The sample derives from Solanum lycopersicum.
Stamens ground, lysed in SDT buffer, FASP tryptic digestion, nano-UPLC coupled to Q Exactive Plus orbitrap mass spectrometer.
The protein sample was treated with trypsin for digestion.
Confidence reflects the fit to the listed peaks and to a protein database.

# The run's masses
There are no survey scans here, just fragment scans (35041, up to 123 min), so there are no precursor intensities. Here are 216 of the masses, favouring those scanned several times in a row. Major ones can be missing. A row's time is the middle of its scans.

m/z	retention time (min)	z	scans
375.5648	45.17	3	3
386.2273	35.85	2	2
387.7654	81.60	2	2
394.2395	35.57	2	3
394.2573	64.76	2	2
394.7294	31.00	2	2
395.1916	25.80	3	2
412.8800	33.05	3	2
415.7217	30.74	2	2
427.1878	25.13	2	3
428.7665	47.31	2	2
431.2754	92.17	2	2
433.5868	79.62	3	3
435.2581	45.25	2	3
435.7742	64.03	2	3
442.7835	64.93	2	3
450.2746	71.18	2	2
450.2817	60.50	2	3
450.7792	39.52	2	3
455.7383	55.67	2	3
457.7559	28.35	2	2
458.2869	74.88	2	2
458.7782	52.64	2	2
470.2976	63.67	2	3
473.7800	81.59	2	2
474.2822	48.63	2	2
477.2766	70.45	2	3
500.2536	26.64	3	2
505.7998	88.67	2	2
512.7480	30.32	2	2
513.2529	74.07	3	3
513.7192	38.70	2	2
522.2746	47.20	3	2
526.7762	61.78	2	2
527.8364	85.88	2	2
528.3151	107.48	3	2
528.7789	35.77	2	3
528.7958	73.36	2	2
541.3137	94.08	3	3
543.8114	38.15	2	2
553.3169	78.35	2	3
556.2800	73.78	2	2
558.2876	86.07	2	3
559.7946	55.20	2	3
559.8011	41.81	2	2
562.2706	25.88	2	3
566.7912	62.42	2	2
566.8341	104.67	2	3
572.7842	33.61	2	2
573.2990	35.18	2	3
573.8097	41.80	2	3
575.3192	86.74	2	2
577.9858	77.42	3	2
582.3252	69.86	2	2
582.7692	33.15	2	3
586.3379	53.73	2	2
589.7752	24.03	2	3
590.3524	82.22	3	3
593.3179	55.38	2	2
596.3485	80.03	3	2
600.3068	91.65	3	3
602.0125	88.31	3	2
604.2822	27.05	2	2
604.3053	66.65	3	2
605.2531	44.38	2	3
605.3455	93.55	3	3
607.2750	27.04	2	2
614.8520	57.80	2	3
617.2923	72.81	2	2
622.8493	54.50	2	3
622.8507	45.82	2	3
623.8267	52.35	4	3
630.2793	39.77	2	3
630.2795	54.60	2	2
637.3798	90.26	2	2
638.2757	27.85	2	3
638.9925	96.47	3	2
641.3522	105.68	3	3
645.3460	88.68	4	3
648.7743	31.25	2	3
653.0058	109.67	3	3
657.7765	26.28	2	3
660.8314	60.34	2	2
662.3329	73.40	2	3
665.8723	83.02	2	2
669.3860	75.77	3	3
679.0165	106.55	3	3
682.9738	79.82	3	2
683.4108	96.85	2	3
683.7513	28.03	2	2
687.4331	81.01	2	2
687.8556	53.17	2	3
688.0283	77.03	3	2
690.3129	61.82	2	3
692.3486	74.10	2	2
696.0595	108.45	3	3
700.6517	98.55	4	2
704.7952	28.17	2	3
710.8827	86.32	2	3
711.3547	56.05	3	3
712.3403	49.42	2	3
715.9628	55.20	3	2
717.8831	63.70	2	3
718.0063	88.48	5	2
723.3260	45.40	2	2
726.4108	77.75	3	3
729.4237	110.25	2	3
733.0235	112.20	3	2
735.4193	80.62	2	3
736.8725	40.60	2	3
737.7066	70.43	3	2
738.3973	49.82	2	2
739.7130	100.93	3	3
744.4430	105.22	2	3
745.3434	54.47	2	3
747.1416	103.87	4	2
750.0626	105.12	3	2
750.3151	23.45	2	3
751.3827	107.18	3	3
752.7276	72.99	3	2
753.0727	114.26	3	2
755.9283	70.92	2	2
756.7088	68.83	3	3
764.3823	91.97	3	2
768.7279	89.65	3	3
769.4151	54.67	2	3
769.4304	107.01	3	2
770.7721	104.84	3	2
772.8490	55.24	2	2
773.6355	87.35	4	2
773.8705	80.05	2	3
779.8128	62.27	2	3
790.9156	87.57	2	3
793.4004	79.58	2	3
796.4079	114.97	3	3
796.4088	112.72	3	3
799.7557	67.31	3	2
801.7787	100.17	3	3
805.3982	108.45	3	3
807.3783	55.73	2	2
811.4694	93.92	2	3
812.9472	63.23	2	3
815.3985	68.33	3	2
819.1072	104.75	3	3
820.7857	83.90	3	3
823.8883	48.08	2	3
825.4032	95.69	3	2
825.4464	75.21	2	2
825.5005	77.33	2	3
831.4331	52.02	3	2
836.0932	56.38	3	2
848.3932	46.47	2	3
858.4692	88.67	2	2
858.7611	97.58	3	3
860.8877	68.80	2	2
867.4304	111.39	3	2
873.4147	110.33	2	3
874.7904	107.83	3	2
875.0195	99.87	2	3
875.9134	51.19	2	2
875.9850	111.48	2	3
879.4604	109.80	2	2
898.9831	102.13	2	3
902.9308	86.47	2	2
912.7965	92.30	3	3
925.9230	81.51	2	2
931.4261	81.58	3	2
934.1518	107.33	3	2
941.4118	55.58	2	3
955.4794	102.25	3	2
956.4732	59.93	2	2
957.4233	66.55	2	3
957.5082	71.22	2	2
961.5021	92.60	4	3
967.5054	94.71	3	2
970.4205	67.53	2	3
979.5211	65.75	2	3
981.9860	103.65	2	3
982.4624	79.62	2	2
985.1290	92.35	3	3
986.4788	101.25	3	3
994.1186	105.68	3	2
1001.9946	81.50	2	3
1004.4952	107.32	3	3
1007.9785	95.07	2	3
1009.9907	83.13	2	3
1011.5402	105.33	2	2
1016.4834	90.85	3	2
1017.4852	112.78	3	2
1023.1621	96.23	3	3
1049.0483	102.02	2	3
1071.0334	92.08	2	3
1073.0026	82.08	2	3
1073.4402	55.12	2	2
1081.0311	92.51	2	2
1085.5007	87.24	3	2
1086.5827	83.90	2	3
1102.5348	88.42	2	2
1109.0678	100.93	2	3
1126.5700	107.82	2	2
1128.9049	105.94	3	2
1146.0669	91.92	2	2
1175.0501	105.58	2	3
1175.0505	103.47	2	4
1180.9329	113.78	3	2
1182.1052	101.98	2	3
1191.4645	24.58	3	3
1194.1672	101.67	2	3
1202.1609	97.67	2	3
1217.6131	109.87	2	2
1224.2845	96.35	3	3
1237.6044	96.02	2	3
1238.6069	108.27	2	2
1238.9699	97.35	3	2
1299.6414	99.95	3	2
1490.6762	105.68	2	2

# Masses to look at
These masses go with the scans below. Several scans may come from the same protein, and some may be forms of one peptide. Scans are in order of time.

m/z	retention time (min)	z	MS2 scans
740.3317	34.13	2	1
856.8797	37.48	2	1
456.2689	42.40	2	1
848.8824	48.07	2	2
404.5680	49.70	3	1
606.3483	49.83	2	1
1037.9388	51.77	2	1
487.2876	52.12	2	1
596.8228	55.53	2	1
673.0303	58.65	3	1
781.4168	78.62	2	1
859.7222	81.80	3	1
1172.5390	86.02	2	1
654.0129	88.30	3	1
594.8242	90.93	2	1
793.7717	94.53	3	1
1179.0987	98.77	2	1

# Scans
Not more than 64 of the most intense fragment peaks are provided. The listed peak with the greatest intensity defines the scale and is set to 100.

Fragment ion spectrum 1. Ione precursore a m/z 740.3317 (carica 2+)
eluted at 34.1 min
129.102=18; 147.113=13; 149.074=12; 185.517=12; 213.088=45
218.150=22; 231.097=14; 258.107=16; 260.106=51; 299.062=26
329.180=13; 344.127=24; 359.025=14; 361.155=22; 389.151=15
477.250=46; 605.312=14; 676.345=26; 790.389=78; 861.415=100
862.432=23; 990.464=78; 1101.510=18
Fragment annotation: 861.42 y8 | 790.39 y7 | 990.46 y9 | 260.11 int. MQ | 477.25 y4 | 213.09 b2-H2O | 344.13 b3-H2O | 218.15 y2 | 361.16 int. TMQ | 1101.51 y10-NH3 | 129.10 y1-H2O | 258.11 int. QE | 389.15 int. MQE | 605.31 y5 | 231.10 b2 | 147.11 y1 | 329.18 y3-NH3
Call: ETMQEAGQQMQAK [high, 99%]
From: Pollen coat protein (LOC101251243, A0A3Q7FTQ0)

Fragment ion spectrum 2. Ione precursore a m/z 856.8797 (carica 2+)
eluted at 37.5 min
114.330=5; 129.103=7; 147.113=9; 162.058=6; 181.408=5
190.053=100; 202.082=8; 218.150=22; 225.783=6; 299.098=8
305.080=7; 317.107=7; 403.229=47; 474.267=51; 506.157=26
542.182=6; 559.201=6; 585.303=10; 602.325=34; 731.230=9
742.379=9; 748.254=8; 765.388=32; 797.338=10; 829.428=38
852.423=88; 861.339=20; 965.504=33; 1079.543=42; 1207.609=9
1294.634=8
Fragment annotation: 190.05 b1 | 852.42 y8 | 474.27 y5 | 403.23 y4 | 1079.54 y10 | 602.33 y6 | 965.50 y9 | 765.39 y7 | 506.16 b4 | 218.15 y2 | 861.34 b7 | 797.34 b7-CH4SO | 585.30 y6-NH3 | 147.11 y1 | 1207.61 y11 | 731.23 b6-NH3 | 1294.63 y12 | 748.25 b6 | 202.08 int. NS | 299.10 int. DNS-H2O | 305.08 b2 | 317.11 int. DNS | 129.10 y1-H2O | 162.06 a1
Call: (ac)-M(ox)DNSQNLSYQAGQAK [high, 99%]
From: Pollen coat protein (LOC101251243, A0A3Q7FTQ0)

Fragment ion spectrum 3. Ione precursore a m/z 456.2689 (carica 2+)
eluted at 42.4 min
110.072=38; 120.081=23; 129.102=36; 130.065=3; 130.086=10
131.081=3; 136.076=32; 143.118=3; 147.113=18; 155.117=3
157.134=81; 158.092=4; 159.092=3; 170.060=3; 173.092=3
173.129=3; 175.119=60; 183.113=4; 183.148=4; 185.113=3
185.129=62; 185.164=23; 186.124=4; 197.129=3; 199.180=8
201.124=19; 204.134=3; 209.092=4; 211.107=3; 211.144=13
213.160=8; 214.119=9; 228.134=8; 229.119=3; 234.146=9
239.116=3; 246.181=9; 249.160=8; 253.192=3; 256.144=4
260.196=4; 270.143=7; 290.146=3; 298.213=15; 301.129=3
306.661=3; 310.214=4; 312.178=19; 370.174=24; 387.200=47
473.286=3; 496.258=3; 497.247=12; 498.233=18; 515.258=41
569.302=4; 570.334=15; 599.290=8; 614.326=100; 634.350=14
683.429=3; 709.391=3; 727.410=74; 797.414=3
Fragment annotation: 614.33 y5 | 157.13 a2 | 727.41 y6 | 185.13 b2 | 175.12 y1 | 387.20 y3 | 515.26 y4 | 370.17 y3-NH3 | 185.16 int. IV-CO | 498.23 y4-NH3 | 298.21 b3 | 497.25 y4-H2O | 213.16 int. IV | 228.13 int. VQ | 158.09 y1-NH3 | 290.15 y2
Call: ALIVQPDR [high, 98%]
From: pyruvate decarboxylase (LOC101254910, A0A3Q7H1V5)

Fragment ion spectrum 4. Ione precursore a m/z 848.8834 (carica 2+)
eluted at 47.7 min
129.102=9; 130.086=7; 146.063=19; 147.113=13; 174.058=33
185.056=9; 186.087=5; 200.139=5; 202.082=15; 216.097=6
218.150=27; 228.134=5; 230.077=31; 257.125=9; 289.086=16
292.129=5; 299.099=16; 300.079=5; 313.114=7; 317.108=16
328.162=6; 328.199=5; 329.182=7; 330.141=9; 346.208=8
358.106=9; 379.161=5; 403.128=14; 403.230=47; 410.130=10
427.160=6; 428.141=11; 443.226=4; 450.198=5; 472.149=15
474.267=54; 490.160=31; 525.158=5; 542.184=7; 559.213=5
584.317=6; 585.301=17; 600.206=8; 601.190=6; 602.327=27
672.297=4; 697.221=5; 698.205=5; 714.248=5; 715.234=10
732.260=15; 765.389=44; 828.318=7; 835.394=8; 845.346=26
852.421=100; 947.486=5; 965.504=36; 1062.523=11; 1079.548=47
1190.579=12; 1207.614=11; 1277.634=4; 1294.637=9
Relative to scan 2, this peptide measures about 15.99 Da lighter. The peaks in common include that scan's y5, y6, y7, y8, y9, y10, y11 and y12. Moved by the same mass: scan 2's b1 to 174.06, b2 to 289.09, b4 to 490.16, b6 to 732.26, b7 to 845.35.
Fragment annotation: 852.42 y8 | 474.27 y5 | 403.23 y4 | 1079.55 y10 | 765.39 y7 | 965.50 y9 | 174.06 b1 | 490.16 b4 | 230.08 int. DN | 218.15 y2 | 602.33 y6 | 845.35 b7 | 146.06 a1 | 585.30 y6-NH3 | 299.10 int. DNS-H2O | 317.11 int. DNS | 289.09 b2 | 472.15 b4-H2O | 202.08 int. NS | 732.26 b6 | 403.13 b3 | 147.11 y1 | 1190.58 y11-NH3 | 1207.61 y11 | 1062.52 y10-NH3 | 715.23 b6-NH3 | 129.10 y1-H2O | 330.14 int. NSQ | 1294.64 y12 | 257.13 int. QAG | 346.21 y3 | 600.21 b5-H2O | 835.39 y8-NH3 | 828.32 b7-NH3 | 130.09 y1-NH3 | 329.18 y3-NH3 | 328.16 int. AGQA | 601.19 b5-NH3 | 216.10 int. SQ | 200.14 y2-H2O | 328.20 y3-H2O | 292.13 int. YQ | 186.09 int. GQ | 228.13 int. NL | 450.20 int. SYQA | 379.16 int. SYQ | 714.25 b6-H2O | 947.49 y9-H2O | 443.23 int. SQNL
Call: (ac)-MDNSQNLSYQAGQAK [high, 99%]
From: Pollen coat protein (LOC101251243, A0A3Q7FTQ0)

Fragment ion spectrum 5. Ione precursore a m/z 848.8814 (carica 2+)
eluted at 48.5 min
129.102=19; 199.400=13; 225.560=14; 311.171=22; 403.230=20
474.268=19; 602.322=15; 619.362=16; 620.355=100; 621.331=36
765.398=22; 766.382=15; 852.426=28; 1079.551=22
The same precursor as scan 4. The peaks in common include scan 4's y4, y5, y6, y7, y8 and y10.
Fragment annotation: 852.43 y8 | 765.40 y7 | 1079.55 y10 | 403.23 y4 | 129.10 y1-H2O | 474.27 y5 | 602.32 y6
Call: (ac)-MDNSQNLSYQAGQAK [fairly high, 90%]
From: Pollen coat protein (LOC101251243, A0A3Q7FTQ0)

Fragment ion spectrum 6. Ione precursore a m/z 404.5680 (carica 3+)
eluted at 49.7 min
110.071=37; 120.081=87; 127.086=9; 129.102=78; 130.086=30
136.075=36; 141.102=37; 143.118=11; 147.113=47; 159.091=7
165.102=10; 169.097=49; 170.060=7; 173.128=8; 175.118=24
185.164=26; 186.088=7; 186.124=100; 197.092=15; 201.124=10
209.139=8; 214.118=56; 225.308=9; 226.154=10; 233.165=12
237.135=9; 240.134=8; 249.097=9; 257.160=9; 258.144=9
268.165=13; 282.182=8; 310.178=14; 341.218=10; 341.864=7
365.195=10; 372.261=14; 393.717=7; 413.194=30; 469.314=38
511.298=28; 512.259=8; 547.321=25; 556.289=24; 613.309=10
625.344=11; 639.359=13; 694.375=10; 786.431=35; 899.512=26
Fragment annotation: 186.12 a2 | 120.08 imm F | 129.10 y1-H2O | 214.12 b2 | 147.11 y1 | 110.07 imm H | 786.43 y6 | 130.09 y1-NH3 | 413.19 int. FQH | 511.30 y4 | 899.51 y7 | 197.09 b2-NH3 | 639.36 y5 | 365.20 int. QHV | 237.14 int. HV | 257.16 y2-H2O | 258.14 y2-NH3 | 512.26 int. FQHV | 209.14 int. HV-CO | 393.72 y6++
Call: VNVLFQHVQK [high, 99%]
From: pyruvate decarboxylase (LOC101254910, A0A3Q7H1V5)

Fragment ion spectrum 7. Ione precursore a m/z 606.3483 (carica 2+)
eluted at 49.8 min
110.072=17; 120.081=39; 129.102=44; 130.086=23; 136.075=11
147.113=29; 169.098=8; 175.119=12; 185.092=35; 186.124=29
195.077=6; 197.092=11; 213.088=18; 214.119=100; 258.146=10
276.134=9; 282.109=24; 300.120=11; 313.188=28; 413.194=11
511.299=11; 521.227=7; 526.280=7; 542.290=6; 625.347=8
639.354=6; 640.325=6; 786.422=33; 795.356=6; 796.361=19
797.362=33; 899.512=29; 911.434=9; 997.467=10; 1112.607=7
The same neutral mass as scan 6, in a different charge state and at about the same time. Shared peaks include scan 6's b2, y1, y4, y5, y6 and y7.
Fragment annotation: 214.12 b2 | 129.10 y1-H2O | 120.08 imm F | 786.42 y6 | 147.11 y1 | 899.51 y7 | 186.12 a2 | 313.19 b3 | 130.09 y1-NH3 | 110.07 imm H | 197.09 b2-NH3 | 413.19 int. FQH | 511.30 y4 | 258.15 y2-NH3 | 276.13 int. FQ | 526.28 int. LFQH | 1112.61 y9 | 639.35 y5
Call: VNVLFQHVQK [high, 99%]
From: pyruvate decarboxylase (LOC101254910, A0A3Q7H1V5)

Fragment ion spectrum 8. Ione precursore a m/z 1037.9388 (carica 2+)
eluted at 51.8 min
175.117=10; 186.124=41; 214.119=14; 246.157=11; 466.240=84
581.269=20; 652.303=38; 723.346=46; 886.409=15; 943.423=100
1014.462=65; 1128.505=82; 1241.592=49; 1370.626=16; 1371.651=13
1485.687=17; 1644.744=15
Fragment annotation: 943.42 y9 | 466.24 y4 | 1128.51 y11 | 1014.46 y10 | 1241.59 y12 | 723.35 y7 | 186.12 a2 | 652.30 y6 | 581.27 y5 | 1370.63 y13 | 886.41 y8 | 214.12 b2 | 246.16 y2 | 175.12 y1
Call: NVGC(cam)C(cam)NELNAGYAADGYAR [high, 99%]
From: pyruvate decarboxylase (LOC101254910, A0A3Q7H1V5)

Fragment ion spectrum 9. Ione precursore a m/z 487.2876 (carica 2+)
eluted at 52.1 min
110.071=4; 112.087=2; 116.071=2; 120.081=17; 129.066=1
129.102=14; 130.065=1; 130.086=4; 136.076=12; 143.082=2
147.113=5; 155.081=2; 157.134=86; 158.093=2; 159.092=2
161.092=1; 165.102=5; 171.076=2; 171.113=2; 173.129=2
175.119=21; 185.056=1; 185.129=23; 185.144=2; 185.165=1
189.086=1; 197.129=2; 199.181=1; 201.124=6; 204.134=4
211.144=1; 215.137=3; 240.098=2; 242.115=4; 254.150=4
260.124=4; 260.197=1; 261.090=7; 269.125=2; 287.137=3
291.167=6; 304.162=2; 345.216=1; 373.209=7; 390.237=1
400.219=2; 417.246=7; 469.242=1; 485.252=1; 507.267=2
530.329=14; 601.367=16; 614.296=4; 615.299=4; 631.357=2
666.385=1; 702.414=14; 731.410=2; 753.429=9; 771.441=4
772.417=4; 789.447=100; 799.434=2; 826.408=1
Fragment annotation: 789.45 y7 | 157.13 a2 | 185.13 b2 | 175.12 y1 | 601.37 y5 | 530.33 y4 | 702.41 y6 | 417.25 y3 | 373.21 b4 | 201.12 int. IS | 771.44 y7-H2O | 242.12 int. STA-H2O | 260.12 int. STA | 254.15 b3-H2O | 772.42 y7-NH3 | 287.14 y2-NH3 | 171.08 int. ST-H2O | 400.22 y3-NH3 | 173.13 int. IS-CO | 304.16 y2 | 158.09 y1-NH3 | 112.09 imm R-NH3 | 189.09 int. ST | 345.22 a4 | 161.09 int. ST-CO
Call: AISTALIER [high, 99%]
From: pyruvate decarboxylase (LOC101254910, A0A3Q7H1V5)

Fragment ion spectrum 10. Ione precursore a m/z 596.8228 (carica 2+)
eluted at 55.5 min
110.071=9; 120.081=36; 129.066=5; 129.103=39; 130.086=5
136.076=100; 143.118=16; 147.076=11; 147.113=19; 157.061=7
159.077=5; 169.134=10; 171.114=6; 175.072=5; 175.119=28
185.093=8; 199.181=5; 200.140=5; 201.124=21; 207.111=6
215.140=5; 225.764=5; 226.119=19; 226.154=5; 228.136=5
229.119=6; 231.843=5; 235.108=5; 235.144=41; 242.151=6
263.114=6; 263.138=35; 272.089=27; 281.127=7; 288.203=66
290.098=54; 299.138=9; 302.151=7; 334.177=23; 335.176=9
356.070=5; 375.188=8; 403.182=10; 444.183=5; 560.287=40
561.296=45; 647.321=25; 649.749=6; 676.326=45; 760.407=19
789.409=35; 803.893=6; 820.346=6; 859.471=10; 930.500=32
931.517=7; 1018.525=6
Fragment annotation: 136.08 imm Y | 235.14 a2 | 560.29 y5 | 129.10 y1-H2O | 263.14 b2 | 930.50 y9 | 647.32 y6 | 334.18 b3 | 147.11 y1 | 760.41 y7 | 859.47 y8 | 335.18 y3 | 130.09 y1-NH3
Call: VYAVISPQMGK [high, 99%]
From: 4-hydroxy-tetrahydrodipicolinate reductase (A0A3Q7EMW3)
Likely also present: SSDLLDTGDIR, 2+, precursor 596.30. Ions: 175.07 b2 | 175.12 y1 | 288.20 y2 | 290.10 b3 | 403.18 b4 | 561.30 y5 | 676.33 y6 | 789.41 y7

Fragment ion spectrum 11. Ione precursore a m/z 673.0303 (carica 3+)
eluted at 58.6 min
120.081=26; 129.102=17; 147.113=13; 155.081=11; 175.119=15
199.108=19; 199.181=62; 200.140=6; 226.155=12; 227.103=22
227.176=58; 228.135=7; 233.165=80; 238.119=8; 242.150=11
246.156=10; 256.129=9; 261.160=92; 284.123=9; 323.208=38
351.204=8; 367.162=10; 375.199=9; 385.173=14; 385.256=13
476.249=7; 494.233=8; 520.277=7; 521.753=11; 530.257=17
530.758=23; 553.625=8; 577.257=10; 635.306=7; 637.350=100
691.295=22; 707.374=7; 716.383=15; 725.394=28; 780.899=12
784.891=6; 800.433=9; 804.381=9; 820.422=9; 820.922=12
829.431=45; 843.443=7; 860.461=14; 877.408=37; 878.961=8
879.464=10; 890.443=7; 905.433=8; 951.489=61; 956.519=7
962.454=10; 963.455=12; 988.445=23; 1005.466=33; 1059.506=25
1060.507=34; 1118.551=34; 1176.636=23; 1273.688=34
Fragment annotation: 637.35 y11++ | 261.16 b2 | 233.17 a2 | 951.49 y8 | 829.43 y15++ | 323.21 int. PPK | 1273.69 y11 | 725.39 y6 | 120.08 imm F | 1176.64 y10 | 227.10 int. PE | 199.11 int. TP | 716.38 y13++ | 175.12 y1 | 385.17 int. PEGT | 385.26 y3 | 780.90 y14++ | 820.92 y15-NH3++ | 226.16 int. PK | 879.46 y16++ isotope | 820.42 y15-H2O++ | 256.13 int. GTP | 284.12 int. PEG | 238.12 int. GTP-H2O | 878.96 y16++ | 476.25 y8++
Call: IFVPEGTPPKPEPNEPLR [high, 99%]
From: pyruvate decarboxylase (LOC101254910, A0A3Q7H1V5)
Likely also present: VGPPPPPSGGLPGTLNSDEAR, 3+, precursor 672.35. Ions: 246.16 y2 | 351.20 b4 | 375.20 y3 | 577.26 y5 | 804.38 y7 | 905.43 y8 | 956.52 b11 | 962.45 y9 | 1059.51 y10

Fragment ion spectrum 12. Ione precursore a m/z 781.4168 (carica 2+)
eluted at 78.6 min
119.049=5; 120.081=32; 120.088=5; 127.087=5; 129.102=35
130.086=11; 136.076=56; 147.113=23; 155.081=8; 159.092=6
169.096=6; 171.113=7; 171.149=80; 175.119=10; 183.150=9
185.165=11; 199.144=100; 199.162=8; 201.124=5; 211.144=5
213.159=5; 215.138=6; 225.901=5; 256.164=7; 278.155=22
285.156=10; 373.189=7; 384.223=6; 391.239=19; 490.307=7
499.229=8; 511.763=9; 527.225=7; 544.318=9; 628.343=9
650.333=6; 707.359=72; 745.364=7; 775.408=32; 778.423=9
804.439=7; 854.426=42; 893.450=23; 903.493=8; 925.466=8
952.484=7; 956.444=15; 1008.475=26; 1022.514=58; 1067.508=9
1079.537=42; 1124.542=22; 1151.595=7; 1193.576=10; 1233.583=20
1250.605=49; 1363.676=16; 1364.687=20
Fragment annotation: 199.14 b2 | 171.15 a2 | 707.36 y6 | 1022.51 y9 | 1250.61 y12 | 854.43 y7 | 1079.54 y10 | 129.10 y1-H2O | 120.08 imm F | 147.11 y1 | 278.16 y2 | 1364.69 y13 isotope | 1233.58 y12-NH3 | 391.24 y3 | 1363.68 y13 | 130.09 y1-NH3 | 185.17 int. VI-CO | 285.16 int. IGN | 1193.58 y11 | 511.76 y9++ | 155.08 int. GP | 925.47 y8 | 171.11 int. IG | 373.19 int. C(cam)VL | 490.31 y4 | 650.33 y5 | 169.10 int. PA | 384.22 int. VIGN | 213.16 int. VI | 127.09 int. GP-CO
Call: VVIGNGPAFGC(cam)VLMK [high, 99%]
From: pyruvate decarboxylase (LOC101254910, A0A3Q7H1V5)

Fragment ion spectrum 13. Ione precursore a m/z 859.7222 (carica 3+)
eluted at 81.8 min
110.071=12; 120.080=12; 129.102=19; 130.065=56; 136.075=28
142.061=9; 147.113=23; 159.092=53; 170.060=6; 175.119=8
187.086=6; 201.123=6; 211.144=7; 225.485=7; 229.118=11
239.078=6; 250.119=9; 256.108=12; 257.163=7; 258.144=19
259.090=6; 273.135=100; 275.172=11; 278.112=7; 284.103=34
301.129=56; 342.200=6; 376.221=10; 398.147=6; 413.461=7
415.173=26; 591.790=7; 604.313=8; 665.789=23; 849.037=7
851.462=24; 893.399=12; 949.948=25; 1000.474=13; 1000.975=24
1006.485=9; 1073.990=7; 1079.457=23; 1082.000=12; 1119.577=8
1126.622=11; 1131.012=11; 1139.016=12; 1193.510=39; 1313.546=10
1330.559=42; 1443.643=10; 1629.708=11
Fragment annotation: 273.14 a2 | 301.13 b2 | 159.09 imm W | 1330.56 y11 | 1193.51 y10 | 284.10 b2-NH3 | 136.08 imm Y | 415.17 b3 | 949.95 y17++ | 1000.98 y18++ isotope | 1079.46 y9 | 147.11 y1 | 665.79 y11++ | 129.10 y1-H2O | 258.14 y2-NH3 | 1000.47 y18++ | 893.40 y7 | 1082.00 y19++ | 110.07 imm H | 1139.02 y20++ | 275.17 y2 | 1629.71 y14 | 1313.55 y11-NH3 | 1443.64 y12 | 376.22 y3 | 250.12 int. NY-CO | 278.11 int. NY | 257.16 y2-H2O | 398.15 b3-NH3
Call: NWNYTGLVDAIHNGEGNC(cam)WTQK [high, 98%]
From: pyruvate decarboxylase (LOC101254910, A0A3Q7H1V5)

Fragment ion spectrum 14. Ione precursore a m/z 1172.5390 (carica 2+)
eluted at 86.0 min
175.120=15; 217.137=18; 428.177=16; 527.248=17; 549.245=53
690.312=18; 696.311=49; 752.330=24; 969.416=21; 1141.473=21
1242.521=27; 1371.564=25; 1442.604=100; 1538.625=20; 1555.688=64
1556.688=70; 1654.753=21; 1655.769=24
Fragment annotation: 1442.60 y12 | 1556.69 y13 isotope | 1555.69 y13 | 549.25 y4 | 696.31 y5 | 1242.52 y10 | 1371.56 y11 | 1655.77 y14 isotope | 1141.47 y9 | 1654.75 y14 | 217.14 a2 | 690.31 b7
Call: MLSADTAVIAETGDSWFNC(cam)QK [fairly high, 90%]
From: pyruvate decarboxylase (LOC101254910, A0A3Q7H1V5)

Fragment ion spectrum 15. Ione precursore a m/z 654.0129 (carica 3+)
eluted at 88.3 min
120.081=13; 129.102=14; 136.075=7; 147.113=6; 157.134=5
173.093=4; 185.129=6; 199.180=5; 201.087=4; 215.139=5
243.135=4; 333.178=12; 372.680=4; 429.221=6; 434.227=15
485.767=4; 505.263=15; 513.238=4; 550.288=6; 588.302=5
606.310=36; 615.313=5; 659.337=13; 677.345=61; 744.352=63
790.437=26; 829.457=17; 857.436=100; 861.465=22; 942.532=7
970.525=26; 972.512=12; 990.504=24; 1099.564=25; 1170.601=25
Fragment annotation: 857.44 b7 | 744.35 b6 | 677.35 y7 | 606.31 y6 | 790.44 y8 | 970.53 b8 | 1170.60 b10 | 1099.56 b9 | 990.50 y10 | 861.47 y9 | 434.23 y4 | 505.26 y5 | 129.10 y1-H2O | 659.34 y7-H2O | 120.08 b2-NH3++ | 333.18 y3 | 972.51 y10-H2O | 942.53 a8 | 429.22 b7++ | 147.11 y1 | 185.13 int. AI | 550.29 b9++ | 157.13 int. AI-CO | 615.31 b5 | 215.14 int. EL-CO | 588.30 y6-H2O | 201.09 int. EA | 243.14 int. EL | 173.09 int. AT | 372.68 b6++ | 485.77 b8++
Call: VRTEEELIEAIATATGEK [high, 99%]
From: pyruvate decarboxylase (LOC101254910, A0A3Q7H1V5)

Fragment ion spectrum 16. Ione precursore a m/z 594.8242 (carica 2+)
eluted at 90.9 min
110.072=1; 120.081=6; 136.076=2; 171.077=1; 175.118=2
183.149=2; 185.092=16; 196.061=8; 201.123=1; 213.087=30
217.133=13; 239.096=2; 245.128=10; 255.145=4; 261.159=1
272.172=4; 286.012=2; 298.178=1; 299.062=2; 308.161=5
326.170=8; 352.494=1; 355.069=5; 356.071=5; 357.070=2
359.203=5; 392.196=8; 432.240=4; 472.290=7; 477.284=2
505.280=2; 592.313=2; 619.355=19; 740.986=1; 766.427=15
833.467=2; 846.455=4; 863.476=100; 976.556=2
Fragment annotation: 863.48 y7 | 213.09 b2 | 619.36 y5 | 185.09 a2 | 766.43 y6 | 217.13 int. PF-CO | 245.13 int. PF | 326.17 b3 | 392.20 int. PFF | 472.29 y4 | 120.08 imm F | 308.16 b3-H2O | 359.20 y3 | 432.24 y7++ | 272.17 y2 | 255.15 y2-NH3 | 846.46 y7-NH3 | 976.56 y8 | 592.31 int. PFFLS | 175.12 y1 | 505.28 int. IPFF | 298.18 a3 | 261.16 int. FL | 201.12 int. LS
Call: DPIPFFLSPR [high, 99%]
From: pyruvate decarboxylase (LOC101254910, A0A3Q7H1V5)

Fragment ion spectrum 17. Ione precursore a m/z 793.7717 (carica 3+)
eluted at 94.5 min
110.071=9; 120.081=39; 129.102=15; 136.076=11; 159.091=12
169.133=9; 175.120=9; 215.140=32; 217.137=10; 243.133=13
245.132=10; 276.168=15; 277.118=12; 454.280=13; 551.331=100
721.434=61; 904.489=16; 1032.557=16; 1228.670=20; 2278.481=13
Fragment annotation: none made
Call: unassigned

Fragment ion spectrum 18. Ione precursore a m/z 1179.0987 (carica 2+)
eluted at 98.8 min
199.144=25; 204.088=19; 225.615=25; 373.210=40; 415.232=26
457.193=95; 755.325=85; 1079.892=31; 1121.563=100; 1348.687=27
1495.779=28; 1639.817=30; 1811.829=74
Fragment annotation: 1121.56 y10 | 1811.83 y17 | 1639.82 y15 | 1495.78 y13 | 1348.69 y12 | 415.23 b4-H2O | 199.14 b2
Call: VVSFIGDGSFQVTAQDVSTMIR [fairly high, 90%]
From: pyruvate decarboxylase (LOC101254910, A0A3Q7H1V5)

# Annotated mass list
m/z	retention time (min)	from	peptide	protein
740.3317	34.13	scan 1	ETMQEAGQQMQAK	Pollen coat protein (A0A3Q7FTQ0)
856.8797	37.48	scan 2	(ac)-M(ox)DNSQNLSYQAGQAK	Pollen coat protein (A0A3Q7FTQ0)
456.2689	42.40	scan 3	ALIVQPDR	pyruvate decarboxylase (A0A3Q7H1V5)
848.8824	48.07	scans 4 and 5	(ac)-MDNSQNLSYQAGQAK	Pollen coat protein (A0A3Q7FTQ0)
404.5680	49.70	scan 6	VNVLFQHVQK	pyruvate decarboxylase (A0A3Q7H1V5)
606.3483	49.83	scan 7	VNVLFQHVQK	pyruvate decarboxylase (A0A3Q7H1V5)
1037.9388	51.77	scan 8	NVGC(cam)C(cam)NELNAGYAADGYAR	pyruvate decarboxylase (A0A3Q7H1V5)
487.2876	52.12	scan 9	AISTALIER	pyruvate decarboxylase (A0A3Q7H1V5)
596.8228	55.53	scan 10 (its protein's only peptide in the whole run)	VYAVISPQMGK	4-hydroxy-tetrahydrodipicolinate reductase (A0A3Q7EMW3) (rests on one peptide)
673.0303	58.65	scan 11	IFVPEGTPPKPEPNEPLR	pyruvate decarboxylase (A0A3Q7H1V5)
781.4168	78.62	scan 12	VVIGNGPAFGC(cam)VLMK	pyruvate decarboxylase (A0A3Q7H1V5)
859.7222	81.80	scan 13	NWNYTGLVDAIHNGEGNC(cam)WTQK	pyruvate decarboxylase (A0A3Q7H1V5)
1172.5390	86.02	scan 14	MLSADTAVIAETGDSWFNC(cam)QK	pyruvate decarboxylase (A0A3Q7H1V5)
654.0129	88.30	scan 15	VRTEEELIEAIATATGEK	pyruvate decarboxylase (A0A3Q7H1V5)
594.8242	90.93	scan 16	DPIPFFLSPR	pyruvate decarboxylase (A0A3Q7H1V5)
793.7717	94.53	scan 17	unassigned	-
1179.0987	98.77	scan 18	VVSFIGDGSFQVTAQDVSTMIR	pyruvate decarboxylase (A0A3Q7H1V5)

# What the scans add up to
- Scans 1, 2, 4 and 5: 2 peptides of Pollen coat protein (LOC101251243, A0A3Q7FTQ0). These scans cover residues 1-15 and 38-50 of its 66 residues.
- Scans 3, 6, 7, 8, 9, 11, 12, 13, 14, 15, 16 and 18: 11 peptides of pyruvate decarboxylase (LOC101254910, A0A3Q7H1V5). These scans cover residues 65-83, 172-180, 202-211, 327-349, 372-420, 483-504 and 535-574 of its 612 residues.